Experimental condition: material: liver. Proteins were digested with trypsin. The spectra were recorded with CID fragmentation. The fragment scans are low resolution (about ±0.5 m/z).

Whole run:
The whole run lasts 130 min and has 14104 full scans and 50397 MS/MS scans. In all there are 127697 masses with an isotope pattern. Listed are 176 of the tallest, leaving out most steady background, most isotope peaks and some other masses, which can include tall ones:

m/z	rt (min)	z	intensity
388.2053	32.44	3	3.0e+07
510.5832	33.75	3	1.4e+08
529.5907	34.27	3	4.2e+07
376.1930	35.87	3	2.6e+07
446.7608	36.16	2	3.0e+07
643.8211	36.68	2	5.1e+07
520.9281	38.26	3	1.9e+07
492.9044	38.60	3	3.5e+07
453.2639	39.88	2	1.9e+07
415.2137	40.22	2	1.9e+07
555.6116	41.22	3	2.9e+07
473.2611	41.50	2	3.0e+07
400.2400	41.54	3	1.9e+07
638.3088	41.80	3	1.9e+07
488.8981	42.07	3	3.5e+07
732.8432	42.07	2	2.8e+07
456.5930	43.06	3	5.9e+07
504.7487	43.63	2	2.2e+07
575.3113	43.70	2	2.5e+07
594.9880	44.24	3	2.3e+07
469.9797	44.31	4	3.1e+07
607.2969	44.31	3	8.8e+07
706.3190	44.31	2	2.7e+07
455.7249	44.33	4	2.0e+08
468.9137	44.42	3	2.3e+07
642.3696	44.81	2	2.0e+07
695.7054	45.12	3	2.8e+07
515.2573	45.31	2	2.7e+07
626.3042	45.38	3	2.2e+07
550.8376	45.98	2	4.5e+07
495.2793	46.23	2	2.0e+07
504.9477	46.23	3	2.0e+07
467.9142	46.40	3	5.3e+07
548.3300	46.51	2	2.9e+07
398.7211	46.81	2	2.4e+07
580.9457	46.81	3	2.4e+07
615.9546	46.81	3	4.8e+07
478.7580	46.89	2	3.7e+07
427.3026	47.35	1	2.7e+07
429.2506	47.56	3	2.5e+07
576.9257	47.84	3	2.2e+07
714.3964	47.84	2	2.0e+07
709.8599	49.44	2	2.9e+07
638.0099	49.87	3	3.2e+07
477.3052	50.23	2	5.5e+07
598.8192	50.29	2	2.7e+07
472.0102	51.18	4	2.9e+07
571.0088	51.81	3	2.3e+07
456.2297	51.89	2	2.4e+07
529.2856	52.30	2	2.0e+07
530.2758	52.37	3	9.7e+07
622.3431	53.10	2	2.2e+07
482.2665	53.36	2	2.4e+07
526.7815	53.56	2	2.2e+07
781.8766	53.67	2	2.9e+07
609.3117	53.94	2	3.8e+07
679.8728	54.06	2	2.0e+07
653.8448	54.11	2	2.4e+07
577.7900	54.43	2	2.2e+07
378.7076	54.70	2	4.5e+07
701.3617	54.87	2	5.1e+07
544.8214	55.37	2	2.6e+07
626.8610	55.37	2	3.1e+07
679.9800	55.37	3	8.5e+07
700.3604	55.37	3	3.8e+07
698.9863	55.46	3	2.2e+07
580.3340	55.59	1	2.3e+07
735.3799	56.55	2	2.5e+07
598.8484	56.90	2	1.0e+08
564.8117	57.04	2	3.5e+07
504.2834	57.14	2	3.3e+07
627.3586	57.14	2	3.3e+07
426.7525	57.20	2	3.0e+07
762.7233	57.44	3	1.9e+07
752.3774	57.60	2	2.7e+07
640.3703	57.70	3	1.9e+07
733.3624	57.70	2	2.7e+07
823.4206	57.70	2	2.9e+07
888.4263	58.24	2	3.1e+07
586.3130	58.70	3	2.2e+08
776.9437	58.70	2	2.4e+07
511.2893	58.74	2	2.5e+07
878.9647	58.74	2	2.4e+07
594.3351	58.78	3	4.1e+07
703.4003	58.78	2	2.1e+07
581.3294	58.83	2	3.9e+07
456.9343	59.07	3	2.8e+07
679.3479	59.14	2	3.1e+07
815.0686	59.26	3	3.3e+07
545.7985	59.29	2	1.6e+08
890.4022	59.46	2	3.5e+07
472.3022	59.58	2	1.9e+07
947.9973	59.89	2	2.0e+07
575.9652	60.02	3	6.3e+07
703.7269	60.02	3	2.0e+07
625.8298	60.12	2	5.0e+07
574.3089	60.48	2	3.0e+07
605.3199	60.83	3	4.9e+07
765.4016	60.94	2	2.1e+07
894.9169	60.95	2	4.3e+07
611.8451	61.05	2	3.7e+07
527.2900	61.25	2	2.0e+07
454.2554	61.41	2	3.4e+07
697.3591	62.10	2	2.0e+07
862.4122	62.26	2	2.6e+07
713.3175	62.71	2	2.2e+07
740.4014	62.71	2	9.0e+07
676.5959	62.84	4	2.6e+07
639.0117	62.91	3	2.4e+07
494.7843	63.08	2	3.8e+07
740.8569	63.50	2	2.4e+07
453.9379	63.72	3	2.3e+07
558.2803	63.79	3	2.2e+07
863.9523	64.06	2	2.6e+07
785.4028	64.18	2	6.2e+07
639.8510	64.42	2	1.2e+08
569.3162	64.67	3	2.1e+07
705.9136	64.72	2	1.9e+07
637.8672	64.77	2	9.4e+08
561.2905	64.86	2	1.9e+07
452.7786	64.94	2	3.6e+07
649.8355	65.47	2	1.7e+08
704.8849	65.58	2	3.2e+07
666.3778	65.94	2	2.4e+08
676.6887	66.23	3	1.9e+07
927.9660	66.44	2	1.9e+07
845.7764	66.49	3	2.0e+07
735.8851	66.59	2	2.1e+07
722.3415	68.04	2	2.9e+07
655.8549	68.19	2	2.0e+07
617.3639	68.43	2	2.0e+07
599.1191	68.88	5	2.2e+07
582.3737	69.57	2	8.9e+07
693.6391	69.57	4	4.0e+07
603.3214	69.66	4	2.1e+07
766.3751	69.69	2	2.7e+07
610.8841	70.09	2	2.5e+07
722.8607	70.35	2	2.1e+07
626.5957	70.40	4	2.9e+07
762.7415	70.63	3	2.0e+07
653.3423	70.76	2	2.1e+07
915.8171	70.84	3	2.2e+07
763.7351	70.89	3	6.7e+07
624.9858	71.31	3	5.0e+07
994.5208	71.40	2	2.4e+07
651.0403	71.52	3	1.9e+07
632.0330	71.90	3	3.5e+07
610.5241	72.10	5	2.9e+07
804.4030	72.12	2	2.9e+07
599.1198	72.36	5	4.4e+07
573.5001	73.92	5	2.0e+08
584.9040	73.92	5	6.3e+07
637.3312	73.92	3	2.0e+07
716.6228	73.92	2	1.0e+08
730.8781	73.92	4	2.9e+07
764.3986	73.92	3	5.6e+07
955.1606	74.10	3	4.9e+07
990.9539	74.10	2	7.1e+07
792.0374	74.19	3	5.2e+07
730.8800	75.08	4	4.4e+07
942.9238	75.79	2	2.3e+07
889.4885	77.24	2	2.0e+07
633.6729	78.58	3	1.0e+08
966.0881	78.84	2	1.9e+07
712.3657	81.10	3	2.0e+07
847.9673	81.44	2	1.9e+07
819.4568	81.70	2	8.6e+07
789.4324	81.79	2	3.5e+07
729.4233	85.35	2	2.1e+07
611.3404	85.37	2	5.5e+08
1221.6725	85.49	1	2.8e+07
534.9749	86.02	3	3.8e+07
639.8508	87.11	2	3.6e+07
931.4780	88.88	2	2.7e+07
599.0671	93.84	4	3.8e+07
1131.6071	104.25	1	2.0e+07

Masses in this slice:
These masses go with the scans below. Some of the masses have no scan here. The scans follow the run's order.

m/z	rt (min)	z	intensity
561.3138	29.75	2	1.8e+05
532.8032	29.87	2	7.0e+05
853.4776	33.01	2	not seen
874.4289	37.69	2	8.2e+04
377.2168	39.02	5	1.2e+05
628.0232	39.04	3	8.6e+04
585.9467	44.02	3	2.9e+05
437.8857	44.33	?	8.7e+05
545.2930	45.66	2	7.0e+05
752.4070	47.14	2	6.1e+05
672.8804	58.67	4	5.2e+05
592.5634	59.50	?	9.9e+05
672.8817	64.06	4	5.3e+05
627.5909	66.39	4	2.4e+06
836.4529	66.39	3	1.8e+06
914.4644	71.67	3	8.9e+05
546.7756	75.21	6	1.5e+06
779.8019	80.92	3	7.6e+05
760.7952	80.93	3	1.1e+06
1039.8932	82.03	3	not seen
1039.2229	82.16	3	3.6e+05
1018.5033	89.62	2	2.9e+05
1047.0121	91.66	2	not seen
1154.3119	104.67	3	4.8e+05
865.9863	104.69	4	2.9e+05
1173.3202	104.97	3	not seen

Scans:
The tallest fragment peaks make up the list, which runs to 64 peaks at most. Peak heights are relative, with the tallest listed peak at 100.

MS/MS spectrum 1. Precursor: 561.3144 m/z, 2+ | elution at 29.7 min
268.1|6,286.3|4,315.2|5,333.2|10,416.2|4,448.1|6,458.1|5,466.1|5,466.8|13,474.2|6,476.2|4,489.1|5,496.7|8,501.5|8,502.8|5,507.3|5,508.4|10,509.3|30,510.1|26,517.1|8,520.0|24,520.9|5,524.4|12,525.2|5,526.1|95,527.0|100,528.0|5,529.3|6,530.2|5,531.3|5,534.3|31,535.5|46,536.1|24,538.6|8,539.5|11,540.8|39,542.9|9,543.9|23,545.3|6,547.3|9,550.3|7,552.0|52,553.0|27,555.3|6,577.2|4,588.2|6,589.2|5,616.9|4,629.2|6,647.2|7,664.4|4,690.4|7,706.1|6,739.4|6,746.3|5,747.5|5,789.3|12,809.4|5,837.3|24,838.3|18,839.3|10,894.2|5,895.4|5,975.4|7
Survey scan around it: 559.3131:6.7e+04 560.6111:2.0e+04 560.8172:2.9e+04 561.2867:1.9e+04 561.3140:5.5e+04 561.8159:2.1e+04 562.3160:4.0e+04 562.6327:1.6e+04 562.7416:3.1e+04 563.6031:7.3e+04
Identified fragments: 333.2 -> y3; 448.1 -> y4; 577.2 -> y5; 690.4 -> y6; 837.3 -> y7; 545.3 -> b4; 789.3 -> b6; 975.4 -> b8; 315.2 -> y3-H2O; 268.1 -> b2-NH3; 552.0 -> precursor-H2O^2+
Proposed sequence: [+57.0215]-KVFIEDVSK (prob. 40%) or K[+57.0215]VFIEDVSK (prob. 10%)
The doubt is over which residue is modified.

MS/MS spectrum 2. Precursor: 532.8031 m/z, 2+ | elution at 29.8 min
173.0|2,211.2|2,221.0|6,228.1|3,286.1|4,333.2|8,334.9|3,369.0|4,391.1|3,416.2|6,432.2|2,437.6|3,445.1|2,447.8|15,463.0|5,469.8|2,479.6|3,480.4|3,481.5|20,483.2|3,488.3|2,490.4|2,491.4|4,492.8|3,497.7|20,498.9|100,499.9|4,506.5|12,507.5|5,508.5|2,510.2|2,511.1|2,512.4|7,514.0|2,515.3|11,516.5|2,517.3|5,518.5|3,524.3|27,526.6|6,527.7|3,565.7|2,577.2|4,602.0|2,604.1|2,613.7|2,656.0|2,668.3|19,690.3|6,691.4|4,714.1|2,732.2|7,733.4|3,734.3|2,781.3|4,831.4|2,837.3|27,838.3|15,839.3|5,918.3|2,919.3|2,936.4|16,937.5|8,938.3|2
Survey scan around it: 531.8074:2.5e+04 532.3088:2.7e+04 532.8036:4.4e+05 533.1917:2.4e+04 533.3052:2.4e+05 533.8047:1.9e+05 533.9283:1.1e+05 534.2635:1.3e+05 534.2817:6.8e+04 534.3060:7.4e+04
Identified fragments: 333.2 -> y3; 577.2 -> y5; 690.3 -> y6; 837.3 -> y7; 936.4 -> y8; 228.1 -> b2; 488.3 -> b4; 732.2 -> b6; 831.4 -> b7; 919.3 -> y8-NH3; 733.4 -> b6 13C; 838.3 -> y7 13C; 937.5 -> y8 13C
Proposed sequence: KVFIEDVSK (prob. 99%)

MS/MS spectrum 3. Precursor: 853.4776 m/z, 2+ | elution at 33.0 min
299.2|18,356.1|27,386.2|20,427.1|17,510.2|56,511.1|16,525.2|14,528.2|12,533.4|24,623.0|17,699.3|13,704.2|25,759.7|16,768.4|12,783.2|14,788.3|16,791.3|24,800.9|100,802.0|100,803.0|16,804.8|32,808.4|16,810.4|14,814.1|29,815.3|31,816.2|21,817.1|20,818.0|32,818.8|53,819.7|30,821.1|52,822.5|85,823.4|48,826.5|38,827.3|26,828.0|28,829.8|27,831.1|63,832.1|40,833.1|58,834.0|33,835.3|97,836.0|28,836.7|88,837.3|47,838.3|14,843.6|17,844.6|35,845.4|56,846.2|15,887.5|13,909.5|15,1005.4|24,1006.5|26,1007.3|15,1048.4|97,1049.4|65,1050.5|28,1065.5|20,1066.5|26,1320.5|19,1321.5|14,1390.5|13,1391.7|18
Identified fragments: 386.2 -> y3; 1065.5 -> y9; 533.4 -> y9^2+; 768.4 -> y14^2+; 299.2 -> b2; 356.1 -> b3; 427.1 -> b4; 528.2 -> b5; 1320.5 -> b12; 510.2 -> b5-H2O; 844.6 -> precursor-H2O^2+; 845.4 -> precursor-NH3^2+; 511.1 -> b5-H2O 13C; 1321.5 -> b12 13C
Proposed sequence: [+57.0215]-IQGATIPINQARPNR (prob. 90%)

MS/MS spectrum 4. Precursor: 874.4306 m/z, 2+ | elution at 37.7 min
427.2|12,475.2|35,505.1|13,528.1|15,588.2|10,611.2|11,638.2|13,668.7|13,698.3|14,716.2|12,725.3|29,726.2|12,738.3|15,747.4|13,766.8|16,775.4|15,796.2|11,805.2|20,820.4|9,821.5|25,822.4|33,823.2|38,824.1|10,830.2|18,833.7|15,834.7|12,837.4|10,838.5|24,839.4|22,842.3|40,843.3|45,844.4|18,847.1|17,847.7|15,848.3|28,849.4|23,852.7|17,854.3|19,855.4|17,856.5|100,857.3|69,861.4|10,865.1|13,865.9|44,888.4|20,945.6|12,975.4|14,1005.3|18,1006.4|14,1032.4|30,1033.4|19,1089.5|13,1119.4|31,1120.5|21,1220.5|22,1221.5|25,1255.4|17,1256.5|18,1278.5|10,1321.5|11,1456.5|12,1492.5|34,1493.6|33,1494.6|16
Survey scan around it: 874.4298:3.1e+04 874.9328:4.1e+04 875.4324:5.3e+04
Identified fragments: 475.2 -> y4; 638.2 -> y5; 725.3 -> y6; 888.4 -> y7; 975.4 -> y8; 1032.4 -> y9; 1119.4 -> y10; 1220.5 -> y11; 1321.5 -> y12; 1492.5 -> y14; 427.2 -> b4; 528.1 -> b5; 716.2 -> b7; 611.2 -> b6-H2O; 698.3 -> b7-H2O; 842.3 -> b9-H2O; 843.3 -> b9-NH3; 1005.3 -> b10-H2O; 1255.4 -> b12-H2O; 1256.5 -> b12-NH3; 1456.5 -> b14-NH3; 726.2 -> y6 13C; 844.4 -> b9-NH3 13C; 1033.4 -> y9 13C; 1120.5 -> y10 13C; 1493.6 -> y14 13C
Proposed sequence: [+57.0215]-VVGNTTSGSYSYSIQK (prob. 70%)

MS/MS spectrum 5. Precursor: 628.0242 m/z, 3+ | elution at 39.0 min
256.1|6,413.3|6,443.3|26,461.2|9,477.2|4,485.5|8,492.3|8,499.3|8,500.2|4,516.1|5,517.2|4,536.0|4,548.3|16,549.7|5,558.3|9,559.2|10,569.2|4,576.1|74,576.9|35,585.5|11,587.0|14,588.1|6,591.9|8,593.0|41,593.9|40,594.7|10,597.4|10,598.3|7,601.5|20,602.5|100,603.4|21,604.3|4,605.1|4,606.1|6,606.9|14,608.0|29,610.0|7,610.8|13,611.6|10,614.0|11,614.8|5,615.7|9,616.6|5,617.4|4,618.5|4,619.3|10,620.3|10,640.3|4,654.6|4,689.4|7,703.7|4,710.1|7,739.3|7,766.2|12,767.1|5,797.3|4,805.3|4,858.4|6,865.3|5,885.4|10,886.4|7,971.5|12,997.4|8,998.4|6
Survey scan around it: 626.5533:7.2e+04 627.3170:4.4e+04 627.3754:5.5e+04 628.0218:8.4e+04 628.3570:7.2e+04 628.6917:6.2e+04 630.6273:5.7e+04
Identified fragments: 477.2 -> y4; 576.1 -> y5; 689.4 -> y6; 885.4 -> y8; 443.3 -> y8^2+; 614.0 -> y11^2+; 585.5 -> y15^3+; 413.3 -> b4; 997.4 -> b9; 499.3 -> b9^2+; 548.3 -> b10^2+; 597.4 -> b11^2+; 558.3 -> y5-H2O; 576.9 -> y5 13C; 886.4 -> y8 13C
Proposed sequence: AGHFDKEIVPVLVSSRK (prob. 99%)

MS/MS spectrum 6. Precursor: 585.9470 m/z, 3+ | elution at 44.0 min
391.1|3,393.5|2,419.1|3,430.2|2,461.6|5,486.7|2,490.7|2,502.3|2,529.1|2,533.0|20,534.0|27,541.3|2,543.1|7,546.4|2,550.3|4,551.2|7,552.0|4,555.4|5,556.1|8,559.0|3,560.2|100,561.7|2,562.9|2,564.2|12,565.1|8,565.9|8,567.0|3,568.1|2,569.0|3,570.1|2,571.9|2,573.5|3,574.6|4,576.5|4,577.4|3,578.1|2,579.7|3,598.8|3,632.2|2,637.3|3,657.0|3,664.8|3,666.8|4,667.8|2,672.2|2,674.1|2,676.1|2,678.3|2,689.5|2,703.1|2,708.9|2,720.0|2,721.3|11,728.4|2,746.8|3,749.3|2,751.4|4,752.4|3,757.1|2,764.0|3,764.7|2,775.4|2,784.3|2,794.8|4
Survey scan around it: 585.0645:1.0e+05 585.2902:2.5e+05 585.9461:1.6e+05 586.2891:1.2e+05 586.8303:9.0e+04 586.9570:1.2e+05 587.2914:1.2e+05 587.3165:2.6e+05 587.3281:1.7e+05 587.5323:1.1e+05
Identified fragments: nothing assigned
Proposed sequence: unknown

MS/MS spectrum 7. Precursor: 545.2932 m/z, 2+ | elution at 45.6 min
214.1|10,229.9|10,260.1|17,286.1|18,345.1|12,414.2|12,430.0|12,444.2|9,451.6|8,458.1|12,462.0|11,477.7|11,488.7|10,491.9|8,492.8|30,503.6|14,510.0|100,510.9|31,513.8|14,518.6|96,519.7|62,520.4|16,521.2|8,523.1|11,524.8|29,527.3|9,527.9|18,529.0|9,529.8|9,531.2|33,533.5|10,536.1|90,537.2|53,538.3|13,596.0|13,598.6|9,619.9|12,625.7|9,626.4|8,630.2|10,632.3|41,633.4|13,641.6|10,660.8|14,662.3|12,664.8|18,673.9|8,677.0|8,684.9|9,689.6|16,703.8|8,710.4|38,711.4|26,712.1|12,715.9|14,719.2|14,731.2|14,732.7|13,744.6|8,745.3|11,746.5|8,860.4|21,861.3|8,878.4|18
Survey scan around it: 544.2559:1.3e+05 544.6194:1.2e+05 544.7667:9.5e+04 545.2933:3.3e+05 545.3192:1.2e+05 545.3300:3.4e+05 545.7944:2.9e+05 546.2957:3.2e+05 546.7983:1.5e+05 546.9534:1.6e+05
Identified fragments: 260.1 -> y2; 444.2 -> y4; 632.3 -> y6; 745.3 -> y7; 860.4 -> y8; 229.9 -> b2; 345.1 -> b3; 458.1 -> b4; 430.0 -> a4; 536.1 -> precursor-H2O^2+; 633.4 -> y6 13C; 861.3 -> y8 13C
Proposed sequence: [+57.0215]-GDDLSTAILK (prob. 55%) or GD[+57.0215]DLSTAILK (prob. 20%)
The doubt is over which residue is modified.

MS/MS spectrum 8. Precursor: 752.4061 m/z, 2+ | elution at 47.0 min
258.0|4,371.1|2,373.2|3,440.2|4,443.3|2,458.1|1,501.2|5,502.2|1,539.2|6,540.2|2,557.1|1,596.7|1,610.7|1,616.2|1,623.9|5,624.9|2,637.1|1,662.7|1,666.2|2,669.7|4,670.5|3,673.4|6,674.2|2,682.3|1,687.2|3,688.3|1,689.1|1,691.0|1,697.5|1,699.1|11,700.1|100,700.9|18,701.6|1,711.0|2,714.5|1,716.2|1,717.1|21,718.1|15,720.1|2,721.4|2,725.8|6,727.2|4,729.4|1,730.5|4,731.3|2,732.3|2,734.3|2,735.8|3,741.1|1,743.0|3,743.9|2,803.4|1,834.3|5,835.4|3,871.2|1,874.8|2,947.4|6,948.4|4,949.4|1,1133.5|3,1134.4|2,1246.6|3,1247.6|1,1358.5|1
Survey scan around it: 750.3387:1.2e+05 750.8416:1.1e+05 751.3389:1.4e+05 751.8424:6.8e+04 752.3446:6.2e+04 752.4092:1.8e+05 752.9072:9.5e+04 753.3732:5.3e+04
Identified fragments: 373.2 -> y3; 501.2 -> y4; 687.2 -> y6; 834.3 -> y7; 947.4 -> y8; 1133.5 -> y10; 1246.6 -> y11; 623.9 -> y11^2+; 440.2 -> b4-H2O; 539.2 -> b5-H2O; 502.2 -> y4 13C; 688.3 -> y6 13C; 835.4 -> y7 13C; 948.4 -> y8 13C; 1134.4 -> y10 13C; 1247.6 -> y11 13C
Proposed sequence: [+57.0215]-AELSVIFADKPEK (prob. 70%)

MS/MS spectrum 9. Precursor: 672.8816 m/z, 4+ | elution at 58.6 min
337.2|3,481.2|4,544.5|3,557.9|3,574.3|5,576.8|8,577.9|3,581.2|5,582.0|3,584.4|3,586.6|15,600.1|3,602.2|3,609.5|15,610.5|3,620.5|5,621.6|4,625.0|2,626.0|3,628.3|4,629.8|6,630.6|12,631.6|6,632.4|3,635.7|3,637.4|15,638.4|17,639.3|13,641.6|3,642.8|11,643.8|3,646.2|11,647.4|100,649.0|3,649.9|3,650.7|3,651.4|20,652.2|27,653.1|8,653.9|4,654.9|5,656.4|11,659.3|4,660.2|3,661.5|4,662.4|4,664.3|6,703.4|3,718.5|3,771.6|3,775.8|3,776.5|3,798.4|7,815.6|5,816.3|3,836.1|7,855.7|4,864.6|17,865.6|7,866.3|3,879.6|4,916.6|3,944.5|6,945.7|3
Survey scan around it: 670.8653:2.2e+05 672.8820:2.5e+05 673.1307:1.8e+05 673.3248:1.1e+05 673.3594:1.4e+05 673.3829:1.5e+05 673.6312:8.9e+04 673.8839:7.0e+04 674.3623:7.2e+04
Identified fragments: nothing assigned
Proposed sequence: unknown

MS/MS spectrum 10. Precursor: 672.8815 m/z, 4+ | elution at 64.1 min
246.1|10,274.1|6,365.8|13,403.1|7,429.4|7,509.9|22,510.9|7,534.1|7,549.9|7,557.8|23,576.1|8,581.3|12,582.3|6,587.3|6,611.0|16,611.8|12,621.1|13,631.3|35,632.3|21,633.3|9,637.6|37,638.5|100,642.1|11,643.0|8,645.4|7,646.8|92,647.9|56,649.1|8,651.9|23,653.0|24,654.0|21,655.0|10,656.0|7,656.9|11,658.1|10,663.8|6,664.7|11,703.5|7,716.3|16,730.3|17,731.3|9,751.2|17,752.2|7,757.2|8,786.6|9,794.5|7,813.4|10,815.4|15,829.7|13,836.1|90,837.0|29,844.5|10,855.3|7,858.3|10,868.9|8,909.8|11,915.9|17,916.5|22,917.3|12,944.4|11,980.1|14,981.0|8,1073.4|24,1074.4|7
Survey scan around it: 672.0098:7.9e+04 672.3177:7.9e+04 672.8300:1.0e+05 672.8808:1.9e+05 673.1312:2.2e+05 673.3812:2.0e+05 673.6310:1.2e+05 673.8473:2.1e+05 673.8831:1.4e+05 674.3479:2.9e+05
Identified fragments: 581.3 -> y5; 836.1 -> y15^2+; 915.9 -> y16^2+; 980.1 -> y17^2+; 794.5 -> y21^3+; 631.3 -> b5; 730.3 -> b6; 365.8 -> b6^2+; 858.3 -> b7; 509.9 -> b8^2+; 868.9 -> b15^2+; 403.1 -> b3-H2O; 731.3 -> b6 13C
Proposed sequence: [+57.0215]-HLLPLVQC[+57.0215]PTLIVHGEKDPLVPR (prob. 15%) or H[+57.0215]LLPLVQC[+57.0215]PTLIVHGEKDPLVPR (prob. 15%)
The doubt is over which residue is modified.

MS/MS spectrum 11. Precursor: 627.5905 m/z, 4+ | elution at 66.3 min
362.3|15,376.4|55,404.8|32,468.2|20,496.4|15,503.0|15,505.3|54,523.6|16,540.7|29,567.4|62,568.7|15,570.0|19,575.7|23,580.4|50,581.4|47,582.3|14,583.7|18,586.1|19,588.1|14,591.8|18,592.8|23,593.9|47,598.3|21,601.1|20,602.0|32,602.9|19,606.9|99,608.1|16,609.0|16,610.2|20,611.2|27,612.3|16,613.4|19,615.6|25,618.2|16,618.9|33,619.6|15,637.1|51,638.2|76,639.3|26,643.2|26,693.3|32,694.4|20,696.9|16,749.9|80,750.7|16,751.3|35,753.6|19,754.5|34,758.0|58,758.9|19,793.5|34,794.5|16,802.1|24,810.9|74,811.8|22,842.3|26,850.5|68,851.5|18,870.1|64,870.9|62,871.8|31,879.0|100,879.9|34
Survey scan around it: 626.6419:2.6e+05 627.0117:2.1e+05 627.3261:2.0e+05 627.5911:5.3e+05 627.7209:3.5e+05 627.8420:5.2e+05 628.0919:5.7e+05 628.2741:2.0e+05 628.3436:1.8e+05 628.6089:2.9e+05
Identified fragments: 749.9 -> y14^2+; 793.5 -> y15^2+; 850.5 -> y16^2+; 567.4 -> y16^3+; 879.0 -> y17^2+; 468.2 -> b4; 638.2 -> b6; 751.3 -> b7; 376.4 -> b7^2+; 404.8 -> b8^2+; 505.3 -> b10^2+; 639.3 -> b6 13C
Proposed sequence: RVLVIGLGNSGC[+57.0215]DIAAELSHVAQK (prob. 90%)

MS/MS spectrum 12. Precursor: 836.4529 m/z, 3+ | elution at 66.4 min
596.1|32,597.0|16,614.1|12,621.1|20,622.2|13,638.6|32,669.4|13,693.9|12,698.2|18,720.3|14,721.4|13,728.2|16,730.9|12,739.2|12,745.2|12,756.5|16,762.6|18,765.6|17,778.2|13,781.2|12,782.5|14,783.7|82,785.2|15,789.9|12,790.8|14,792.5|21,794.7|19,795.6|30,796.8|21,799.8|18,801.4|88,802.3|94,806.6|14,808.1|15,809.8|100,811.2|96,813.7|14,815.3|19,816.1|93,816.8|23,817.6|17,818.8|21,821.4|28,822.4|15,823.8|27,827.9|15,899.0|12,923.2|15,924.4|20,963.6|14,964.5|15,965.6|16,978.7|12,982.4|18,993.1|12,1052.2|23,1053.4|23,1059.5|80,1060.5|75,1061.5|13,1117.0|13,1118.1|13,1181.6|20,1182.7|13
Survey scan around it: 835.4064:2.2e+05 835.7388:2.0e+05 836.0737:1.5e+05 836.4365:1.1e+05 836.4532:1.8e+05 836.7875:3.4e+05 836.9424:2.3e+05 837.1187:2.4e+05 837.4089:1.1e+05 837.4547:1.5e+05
Identified fragments: 782.5 -> y7; 982.4 -> y9; 1053.4 -> y10; 1117.0 -> b22^2+; 963.6 -> b19^2+ or y19^2+
Proposed sequence: RVLVIGLGNSGC[+57.0215]DIAAELSHVAQK (prob. 90%)

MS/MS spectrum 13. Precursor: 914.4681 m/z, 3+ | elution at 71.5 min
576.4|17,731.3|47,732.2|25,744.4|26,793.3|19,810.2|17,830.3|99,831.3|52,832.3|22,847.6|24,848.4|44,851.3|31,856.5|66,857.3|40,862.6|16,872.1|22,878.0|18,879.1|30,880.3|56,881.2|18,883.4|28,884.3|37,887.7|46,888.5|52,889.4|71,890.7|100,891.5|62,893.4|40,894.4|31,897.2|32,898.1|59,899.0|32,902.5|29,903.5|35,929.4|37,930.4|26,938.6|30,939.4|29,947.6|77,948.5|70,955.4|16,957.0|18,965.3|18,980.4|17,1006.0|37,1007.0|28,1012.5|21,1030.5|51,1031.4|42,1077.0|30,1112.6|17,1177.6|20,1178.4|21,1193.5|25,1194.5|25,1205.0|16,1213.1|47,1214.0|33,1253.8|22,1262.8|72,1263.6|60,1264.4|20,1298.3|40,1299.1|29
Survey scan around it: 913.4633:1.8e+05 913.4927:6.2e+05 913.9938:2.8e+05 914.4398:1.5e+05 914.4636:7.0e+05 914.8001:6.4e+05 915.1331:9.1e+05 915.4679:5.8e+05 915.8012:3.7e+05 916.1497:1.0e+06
Identified fragments: 731.3 -> y7; 830.3 -> y8; 929.4 -> y9; 1030.5 -> y10; 1193.5 -> y11; 810.2 -> b6; 897.2 -> b7; 856.5 -> b14^2+; 1006.0 -> b17^2+; 1177.6 -> b20^2+; 1213.1 -> b21^2+; 1262.8 -> b22^2+; 1298.3 -> b23^2+; 1012.5 -> y10-H2O; 793.3 -> b6-NH3; 980.4 -> b8-H2O; 732.2 -> y7 13C; 831.3 -> y8 13C; 930.4 -> y9 13C; 1031.4 -> y10 13C
Proposed sequence: [+57.0215]-QIHNFISTSTFSQYTVVDDIAVAK (prob. 30%) or QIH[+57.0215]NFISTSTFSQYTVVDDIAVAK (prob. 25%)
The doubt is over which residue is modified.

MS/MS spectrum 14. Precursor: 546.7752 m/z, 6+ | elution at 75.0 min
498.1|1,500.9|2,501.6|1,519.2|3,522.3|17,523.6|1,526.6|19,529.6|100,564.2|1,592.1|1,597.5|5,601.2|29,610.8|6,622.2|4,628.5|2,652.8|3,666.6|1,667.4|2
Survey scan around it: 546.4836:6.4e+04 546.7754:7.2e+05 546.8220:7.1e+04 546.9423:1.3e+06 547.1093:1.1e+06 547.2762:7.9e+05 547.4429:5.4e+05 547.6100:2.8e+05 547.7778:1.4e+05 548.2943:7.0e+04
Identified fragments: nothing assigned
Proposed sequence: no reliable match

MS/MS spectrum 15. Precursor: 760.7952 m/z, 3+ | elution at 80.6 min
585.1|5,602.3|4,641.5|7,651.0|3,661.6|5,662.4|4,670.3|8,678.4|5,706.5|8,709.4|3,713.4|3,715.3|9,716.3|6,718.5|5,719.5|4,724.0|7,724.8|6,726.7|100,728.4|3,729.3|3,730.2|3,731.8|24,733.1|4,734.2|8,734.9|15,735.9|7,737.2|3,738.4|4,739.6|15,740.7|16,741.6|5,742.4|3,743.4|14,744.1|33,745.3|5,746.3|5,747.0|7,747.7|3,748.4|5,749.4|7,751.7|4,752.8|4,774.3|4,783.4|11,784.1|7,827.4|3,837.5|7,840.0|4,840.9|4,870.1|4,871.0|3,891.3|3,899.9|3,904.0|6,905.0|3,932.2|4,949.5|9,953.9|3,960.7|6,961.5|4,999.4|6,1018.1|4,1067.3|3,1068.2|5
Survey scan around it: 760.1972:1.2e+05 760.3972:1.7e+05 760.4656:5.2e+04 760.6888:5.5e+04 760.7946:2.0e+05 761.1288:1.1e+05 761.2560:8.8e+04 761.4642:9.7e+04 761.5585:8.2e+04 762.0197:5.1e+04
Identified fragments: 602.3 -> y5; 715.3 -> y6; 748.4 -> b8; 726.7 -> b15^2+; 783.4 -> b16^2+
Proposed sequence: GKLPPGPTPLPIIGNILQIDVK (prob. 99%)

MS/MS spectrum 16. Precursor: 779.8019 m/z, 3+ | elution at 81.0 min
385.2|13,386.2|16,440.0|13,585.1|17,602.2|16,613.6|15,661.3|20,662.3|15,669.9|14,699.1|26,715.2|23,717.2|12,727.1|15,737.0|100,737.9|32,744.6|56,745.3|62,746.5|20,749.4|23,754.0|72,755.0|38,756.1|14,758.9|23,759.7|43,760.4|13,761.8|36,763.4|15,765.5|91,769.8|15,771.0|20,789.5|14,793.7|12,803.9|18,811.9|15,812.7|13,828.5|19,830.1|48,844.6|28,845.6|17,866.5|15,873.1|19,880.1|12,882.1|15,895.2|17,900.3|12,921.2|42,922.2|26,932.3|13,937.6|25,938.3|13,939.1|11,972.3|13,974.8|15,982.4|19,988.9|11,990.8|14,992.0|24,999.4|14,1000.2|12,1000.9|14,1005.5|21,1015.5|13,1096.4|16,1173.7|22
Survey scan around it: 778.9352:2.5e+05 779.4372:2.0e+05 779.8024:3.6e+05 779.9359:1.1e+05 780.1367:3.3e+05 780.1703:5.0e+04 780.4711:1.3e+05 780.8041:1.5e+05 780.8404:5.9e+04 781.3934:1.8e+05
Identified fragments: 602.2 -> y5; 828.5 -> y7; 999.4 -> y9; 1015.5 -> b10; 669.9 -> b13^2+; 811.9 -> b16^2+; 1096.4 -> b21^2+; 613.6 -> y11^2+ or b12^2+
Proposed sequence: [+57.0215]-GKLPPGPTPLPIIGNILQIDVK (prob. 55%)

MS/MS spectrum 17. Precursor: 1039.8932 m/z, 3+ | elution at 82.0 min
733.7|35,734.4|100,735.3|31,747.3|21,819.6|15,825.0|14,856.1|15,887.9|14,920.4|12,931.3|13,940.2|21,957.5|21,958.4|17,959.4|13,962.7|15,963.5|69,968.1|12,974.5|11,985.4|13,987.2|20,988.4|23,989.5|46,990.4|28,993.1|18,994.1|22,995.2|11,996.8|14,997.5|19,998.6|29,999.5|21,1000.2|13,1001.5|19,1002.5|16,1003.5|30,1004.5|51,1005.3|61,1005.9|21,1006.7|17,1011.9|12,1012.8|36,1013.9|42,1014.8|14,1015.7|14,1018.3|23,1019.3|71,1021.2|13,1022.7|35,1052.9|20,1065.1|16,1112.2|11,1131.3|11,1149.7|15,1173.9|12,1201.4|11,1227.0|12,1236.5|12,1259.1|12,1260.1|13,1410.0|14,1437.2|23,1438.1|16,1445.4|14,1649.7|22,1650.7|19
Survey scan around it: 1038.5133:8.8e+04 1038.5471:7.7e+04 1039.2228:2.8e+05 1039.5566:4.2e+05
Identified fragments: 747.3 -> y6; 988.4 -> y8; 734.4 -> y13^2+; 856.1 -> y15^2+; 920.4 -> y16^2+; 994.1 -> y17^2+; 1236.5 -> y22^2+; 931.3 -> y25^3+; 963.5 -> y26^3+; 1649.7 -> b15; 1065.1 -> b20^2+; 1259.1 -> b23^2+; 1437.2 -> b26^2+; 1650.7 -> b15 13C
Proposed sequence: LDPTFASATLLFQ[+0.9840]KDPPADVQLFQEVPK isolated at M+1 (prob. 40%) or LDPTFASATLLFQKDPPADVQLFQEVPK isolated at M+2 (prob. 15%)
Either deamidation, or the instrument picked a heavier isotope.

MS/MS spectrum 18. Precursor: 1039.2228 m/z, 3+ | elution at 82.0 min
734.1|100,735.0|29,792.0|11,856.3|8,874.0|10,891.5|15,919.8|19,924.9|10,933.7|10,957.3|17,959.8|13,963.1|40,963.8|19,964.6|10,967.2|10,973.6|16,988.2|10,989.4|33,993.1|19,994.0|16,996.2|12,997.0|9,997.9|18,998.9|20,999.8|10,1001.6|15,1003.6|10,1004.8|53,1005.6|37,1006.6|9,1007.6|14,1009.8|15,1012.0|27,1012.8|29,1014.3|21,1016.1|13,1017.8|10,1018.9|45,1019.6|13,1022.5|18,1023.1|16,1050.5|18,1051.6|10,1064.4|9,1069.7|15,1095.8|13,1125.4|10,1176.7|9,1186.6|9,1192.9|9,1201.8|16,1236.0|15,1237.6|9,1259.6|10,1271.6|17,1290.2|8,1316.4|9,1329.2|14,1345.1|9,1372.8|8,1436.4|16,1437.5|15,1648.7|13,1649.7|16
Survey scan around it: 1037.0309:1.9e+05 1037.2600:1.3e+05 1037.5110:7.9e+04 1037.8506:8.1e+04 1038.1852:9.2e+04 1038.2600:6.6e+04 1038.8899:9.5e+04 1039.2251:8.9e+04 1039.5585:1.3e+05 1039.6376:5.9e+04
Identified fragments: 1201.8 -> y10; 734.1 -> y13^2+; 919.8 -> y16^2+; 993.1 -> y17^2+; 1236.0 -> y22^2+; 1271.6 -> y23^2+; 1345.1 -> y24^2+; 963.1 -> y26^3+; 1064.4 -> b20^2+; 1436.4 -> b26^2+
Proposed sequence: LDPTFASATLLFQKDPPANVQLFQEVPK isolated at M+1 (prob. 45%) or LDPTFASATLLFQKDPPADVQLFQEVPK (prob. 25%)
The evidence is split between these peptides.

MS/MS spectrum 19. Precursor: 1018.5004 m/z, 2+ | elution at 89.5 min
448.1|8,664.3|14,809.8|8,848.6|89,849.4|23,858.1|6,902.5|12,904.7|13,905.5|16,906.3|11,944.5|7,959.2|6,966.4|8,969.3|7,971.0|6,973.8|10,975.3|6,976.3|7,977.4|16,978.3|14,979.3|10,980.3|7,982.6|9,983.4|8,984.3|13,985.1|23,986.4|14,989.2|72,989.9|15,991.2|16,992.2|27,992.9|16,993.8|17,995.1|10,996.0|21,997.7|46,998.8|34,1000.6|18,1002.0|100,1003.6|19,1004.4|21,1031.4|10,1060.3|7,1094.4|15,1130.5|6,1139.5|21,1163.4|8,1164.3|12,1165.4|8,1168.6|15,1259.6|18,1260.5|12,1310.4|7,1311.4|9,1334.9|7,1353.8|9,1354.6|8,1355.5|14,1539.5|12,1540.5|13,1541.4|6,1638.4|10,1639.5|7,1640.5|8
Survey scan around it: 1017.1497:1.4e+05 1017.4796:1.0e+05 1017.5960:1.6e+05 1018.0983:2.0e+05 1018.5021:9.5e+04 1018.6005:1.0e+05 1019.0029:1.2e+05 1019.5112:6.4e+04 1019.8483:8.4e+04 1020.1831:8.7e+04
Identified fragments: 448.1 -> y4; 664.3 -> y6; 977.4 -> y9; 1163.4 -> y10; 1539.5 -> y13; 1130.5 -> b10; 1259.6 -> b11; 1355.5 -> b12-NH3; 1260.5 -> b11 13C; 1540.5 -> y13 13C
Proposed sequence: LNAVVNDFWAEISESVDK (prob. 90%)

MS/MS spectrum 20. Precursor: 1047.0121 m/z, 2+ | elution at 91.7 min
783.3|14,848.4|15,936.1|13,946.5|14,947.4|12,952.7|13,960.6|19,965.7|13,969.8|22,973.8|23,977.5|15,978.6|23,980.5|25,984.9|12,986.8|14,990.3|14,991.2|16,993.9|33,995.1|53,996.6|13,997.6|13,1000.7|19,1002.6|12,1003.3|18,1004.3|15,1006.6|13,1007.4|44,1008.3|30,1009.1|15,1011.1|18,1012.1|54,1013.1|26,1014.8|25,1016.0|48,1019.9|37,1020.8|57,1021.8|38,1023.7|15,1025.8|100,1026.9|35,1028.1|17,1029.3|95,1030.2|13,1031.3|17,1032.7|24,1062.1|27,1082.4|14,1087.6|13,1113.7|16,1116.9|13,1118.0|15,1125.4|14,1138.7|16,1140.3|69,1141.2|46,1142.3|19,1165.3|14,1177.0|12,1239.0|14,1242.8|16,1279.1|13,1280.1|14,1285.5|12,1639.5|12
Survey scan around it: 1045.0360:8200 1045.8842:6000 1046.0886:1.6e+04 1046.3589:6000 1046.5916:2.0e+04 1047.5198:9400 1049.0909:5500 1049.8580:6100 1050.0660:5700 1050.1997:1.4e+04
Identified fragments: nothing assigned
Proposed sequence: unidentified

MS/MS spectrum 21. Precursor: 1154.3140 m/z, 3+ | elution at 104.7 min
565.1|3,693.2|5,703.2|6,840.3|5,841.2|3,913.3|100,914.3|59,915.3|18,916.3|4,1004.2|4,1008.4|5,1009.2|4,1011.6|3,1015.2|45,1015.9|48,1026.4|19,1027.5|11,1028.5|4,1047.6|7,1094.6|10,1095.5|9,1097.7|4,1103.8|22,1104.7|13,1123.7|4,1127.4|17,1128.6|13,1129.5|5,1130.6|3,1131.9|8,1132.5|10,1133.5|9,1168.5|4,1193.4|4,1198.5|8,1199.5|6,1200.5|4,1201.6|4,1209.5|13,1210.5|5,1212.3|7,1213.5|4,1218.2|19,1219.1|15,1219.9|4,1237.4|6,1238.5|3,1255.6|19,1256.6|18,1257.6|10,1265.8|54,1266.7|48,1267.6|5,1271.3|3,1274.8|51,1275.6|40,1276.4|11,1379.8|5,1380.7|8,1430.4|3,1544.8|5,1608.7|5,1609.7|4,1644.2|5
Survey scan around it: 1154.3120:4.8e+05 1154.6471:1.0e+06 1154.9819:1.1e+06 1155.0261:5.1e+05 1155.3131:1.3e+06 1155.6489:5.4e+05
Identified fragments: 703.2 -> y6; 913.3 -> y8; 1026.4 -> y9; 1127.4 -> y10; 1198.5 -> y11; 1255.6 -> y12; 1608.7 -> b15; 1103.8 -> b21^2+; 1132.5 -> b22^2+; 1218.2 -> b24^2+; 1274.8 -> b25^2+; 1379.8 -> b27^2+; 1430.4 -> b28^2+; 1008.4 -> y9-H2O; 1094.6 -> b21-H2O^2+; 1265.8 -> b25-H2O^2+; 1209.5 -> b24-NH3^2+ or b24-H2O^2+; 914.3 -> y8 13C; 1027.5 -> y9 13C; 1128.6 -> y10 13C; 1199.5 -> y11 13C; 1256.6 -> y12 13C; 1609.7 -> b15 13C
Proposed sequence: GVFPPQLEKPTMAVIGLVQSLGATIPITDLQAR (prob. 90%)

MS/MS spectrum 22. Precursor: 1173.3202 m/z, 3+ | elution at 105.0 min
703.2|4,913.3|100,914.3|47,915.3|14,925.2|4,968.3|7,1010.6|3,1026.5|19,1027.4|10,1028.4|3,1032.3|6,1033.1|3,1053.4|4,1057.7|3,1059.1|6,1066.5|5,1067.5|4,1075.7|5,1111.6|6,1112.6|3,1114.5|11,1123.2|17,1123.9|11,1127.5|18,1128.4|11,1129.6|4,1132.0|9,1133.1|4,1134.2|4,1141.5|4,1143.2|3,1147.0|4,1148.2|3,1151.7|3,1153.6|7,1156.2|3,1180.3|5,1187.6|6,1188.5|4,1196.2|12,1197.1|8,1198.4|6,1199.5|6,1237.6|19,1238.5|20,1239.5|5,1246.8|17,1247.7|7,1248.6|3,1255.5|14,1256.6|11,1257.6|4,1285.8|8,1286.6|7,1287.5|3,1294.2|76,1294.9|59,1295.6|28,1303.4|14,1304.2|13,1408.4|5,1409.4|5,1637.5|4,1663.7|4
Identified fragments: 703.2 -> y6; 913.3 -> y8; 1026.5 -> y9; 1127.5 -> y10; 1255.5 -> y12; 1134.2 -> y22^2+; 925.2 -> b8; 1075.7 -> b20^2+; 1132.0 -> b21^2+; 1196.2 -> b23^2+; 1246.8 -> b24^2+; 1303.4 -> b25^2+; 1408.4 -> b27^2+; 1238.5 -> y12-NH3; 1123.2 -> b21-H2O^2+; 1294.2 -> b25-H2O^2+; 1237.6 -> y12-H2O or b24-H2O^2+; 914.3 -> y8 13C; 1027.4 -> y9 13C; 1128.4 -> y10 13C; 1239.5 -> y12-NH3 13C; 1256.6 -> y12 13C
Proposed sequence: [+57.0215]-GVFPPQLEKPTMAVIGLVQSLGATIPITDLQAR (prob. 30%)

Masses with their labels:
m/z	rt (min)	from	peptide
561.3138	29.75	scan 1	[+57.0215]-KVFIEDVSK (only a guess)
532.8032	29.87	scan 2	KVFIEDVSK
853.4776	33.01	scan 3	[+57.0215]-IQGATIPINQARPNR
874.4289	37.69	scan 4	[+57.0215]-VVGNTTSGSYSYSIQK (uncertain)
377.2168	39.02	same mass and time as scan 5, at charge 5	AGHFDKEIVPVLVSSRK
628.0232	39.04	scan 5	AGHFDKEIVPVLVSSRK
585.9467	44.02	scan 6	not assigned
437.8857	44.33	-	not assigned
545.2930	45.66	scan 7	[+57.0215]-GDDLSTAILK (uncertain)
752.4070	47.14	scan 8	[+57.0215]-AELSVIFADKPEK (uncertain)
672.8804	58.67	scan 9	not assigned
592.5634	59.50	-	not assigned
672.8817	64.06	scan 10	[+57.0215]-HLLPLVQC[+57.0215]PTLIVHGEKDPLVPR (only a guess)
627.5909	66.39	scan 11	RVLVIGLGNSGC[+57.0215]DIAAELSHVAQK
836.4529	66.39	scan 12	RVLVIGLGNSGC[+57.0215]DIAAELSHVAQK
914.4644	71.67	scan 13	[+57.0215]-QIHNFISTSTFSQYTVVDDIAVAK (only a guess)
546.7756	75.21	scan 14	not assigned
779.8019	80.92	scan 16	[+57.0215]-GKLPPGPTPLPIIGNILQIDVK (uncertain)
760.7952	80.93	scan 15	GKLPPGPTPLPIIGNILQIDVK
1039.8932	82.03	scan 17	LDPTFASATLLFQ[+0.9840]KDPPADVQLFQEVPK isolated at M+1 (only a guess)
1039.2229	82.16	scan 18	LDPTFASATLLFQKDPPANVQLFQEVPK isolated at M+1 (only a guess)
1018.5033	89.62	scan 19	LNAVVNDFWAEISESVDK
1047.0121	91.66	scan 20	not assigned
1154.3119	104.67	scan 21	GVFPPQLEKPTMAVIGLVQSLGATIPITDLQAR
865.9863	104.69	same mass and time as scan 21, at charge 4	GVFPPQLEKPTMAVIGLVQSLGATIPITDLQAR
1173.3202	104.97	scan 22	[+57.0215]-GVFPPQLEKPTMAVIGLVQSLGATIPITDLQAR (only a guess)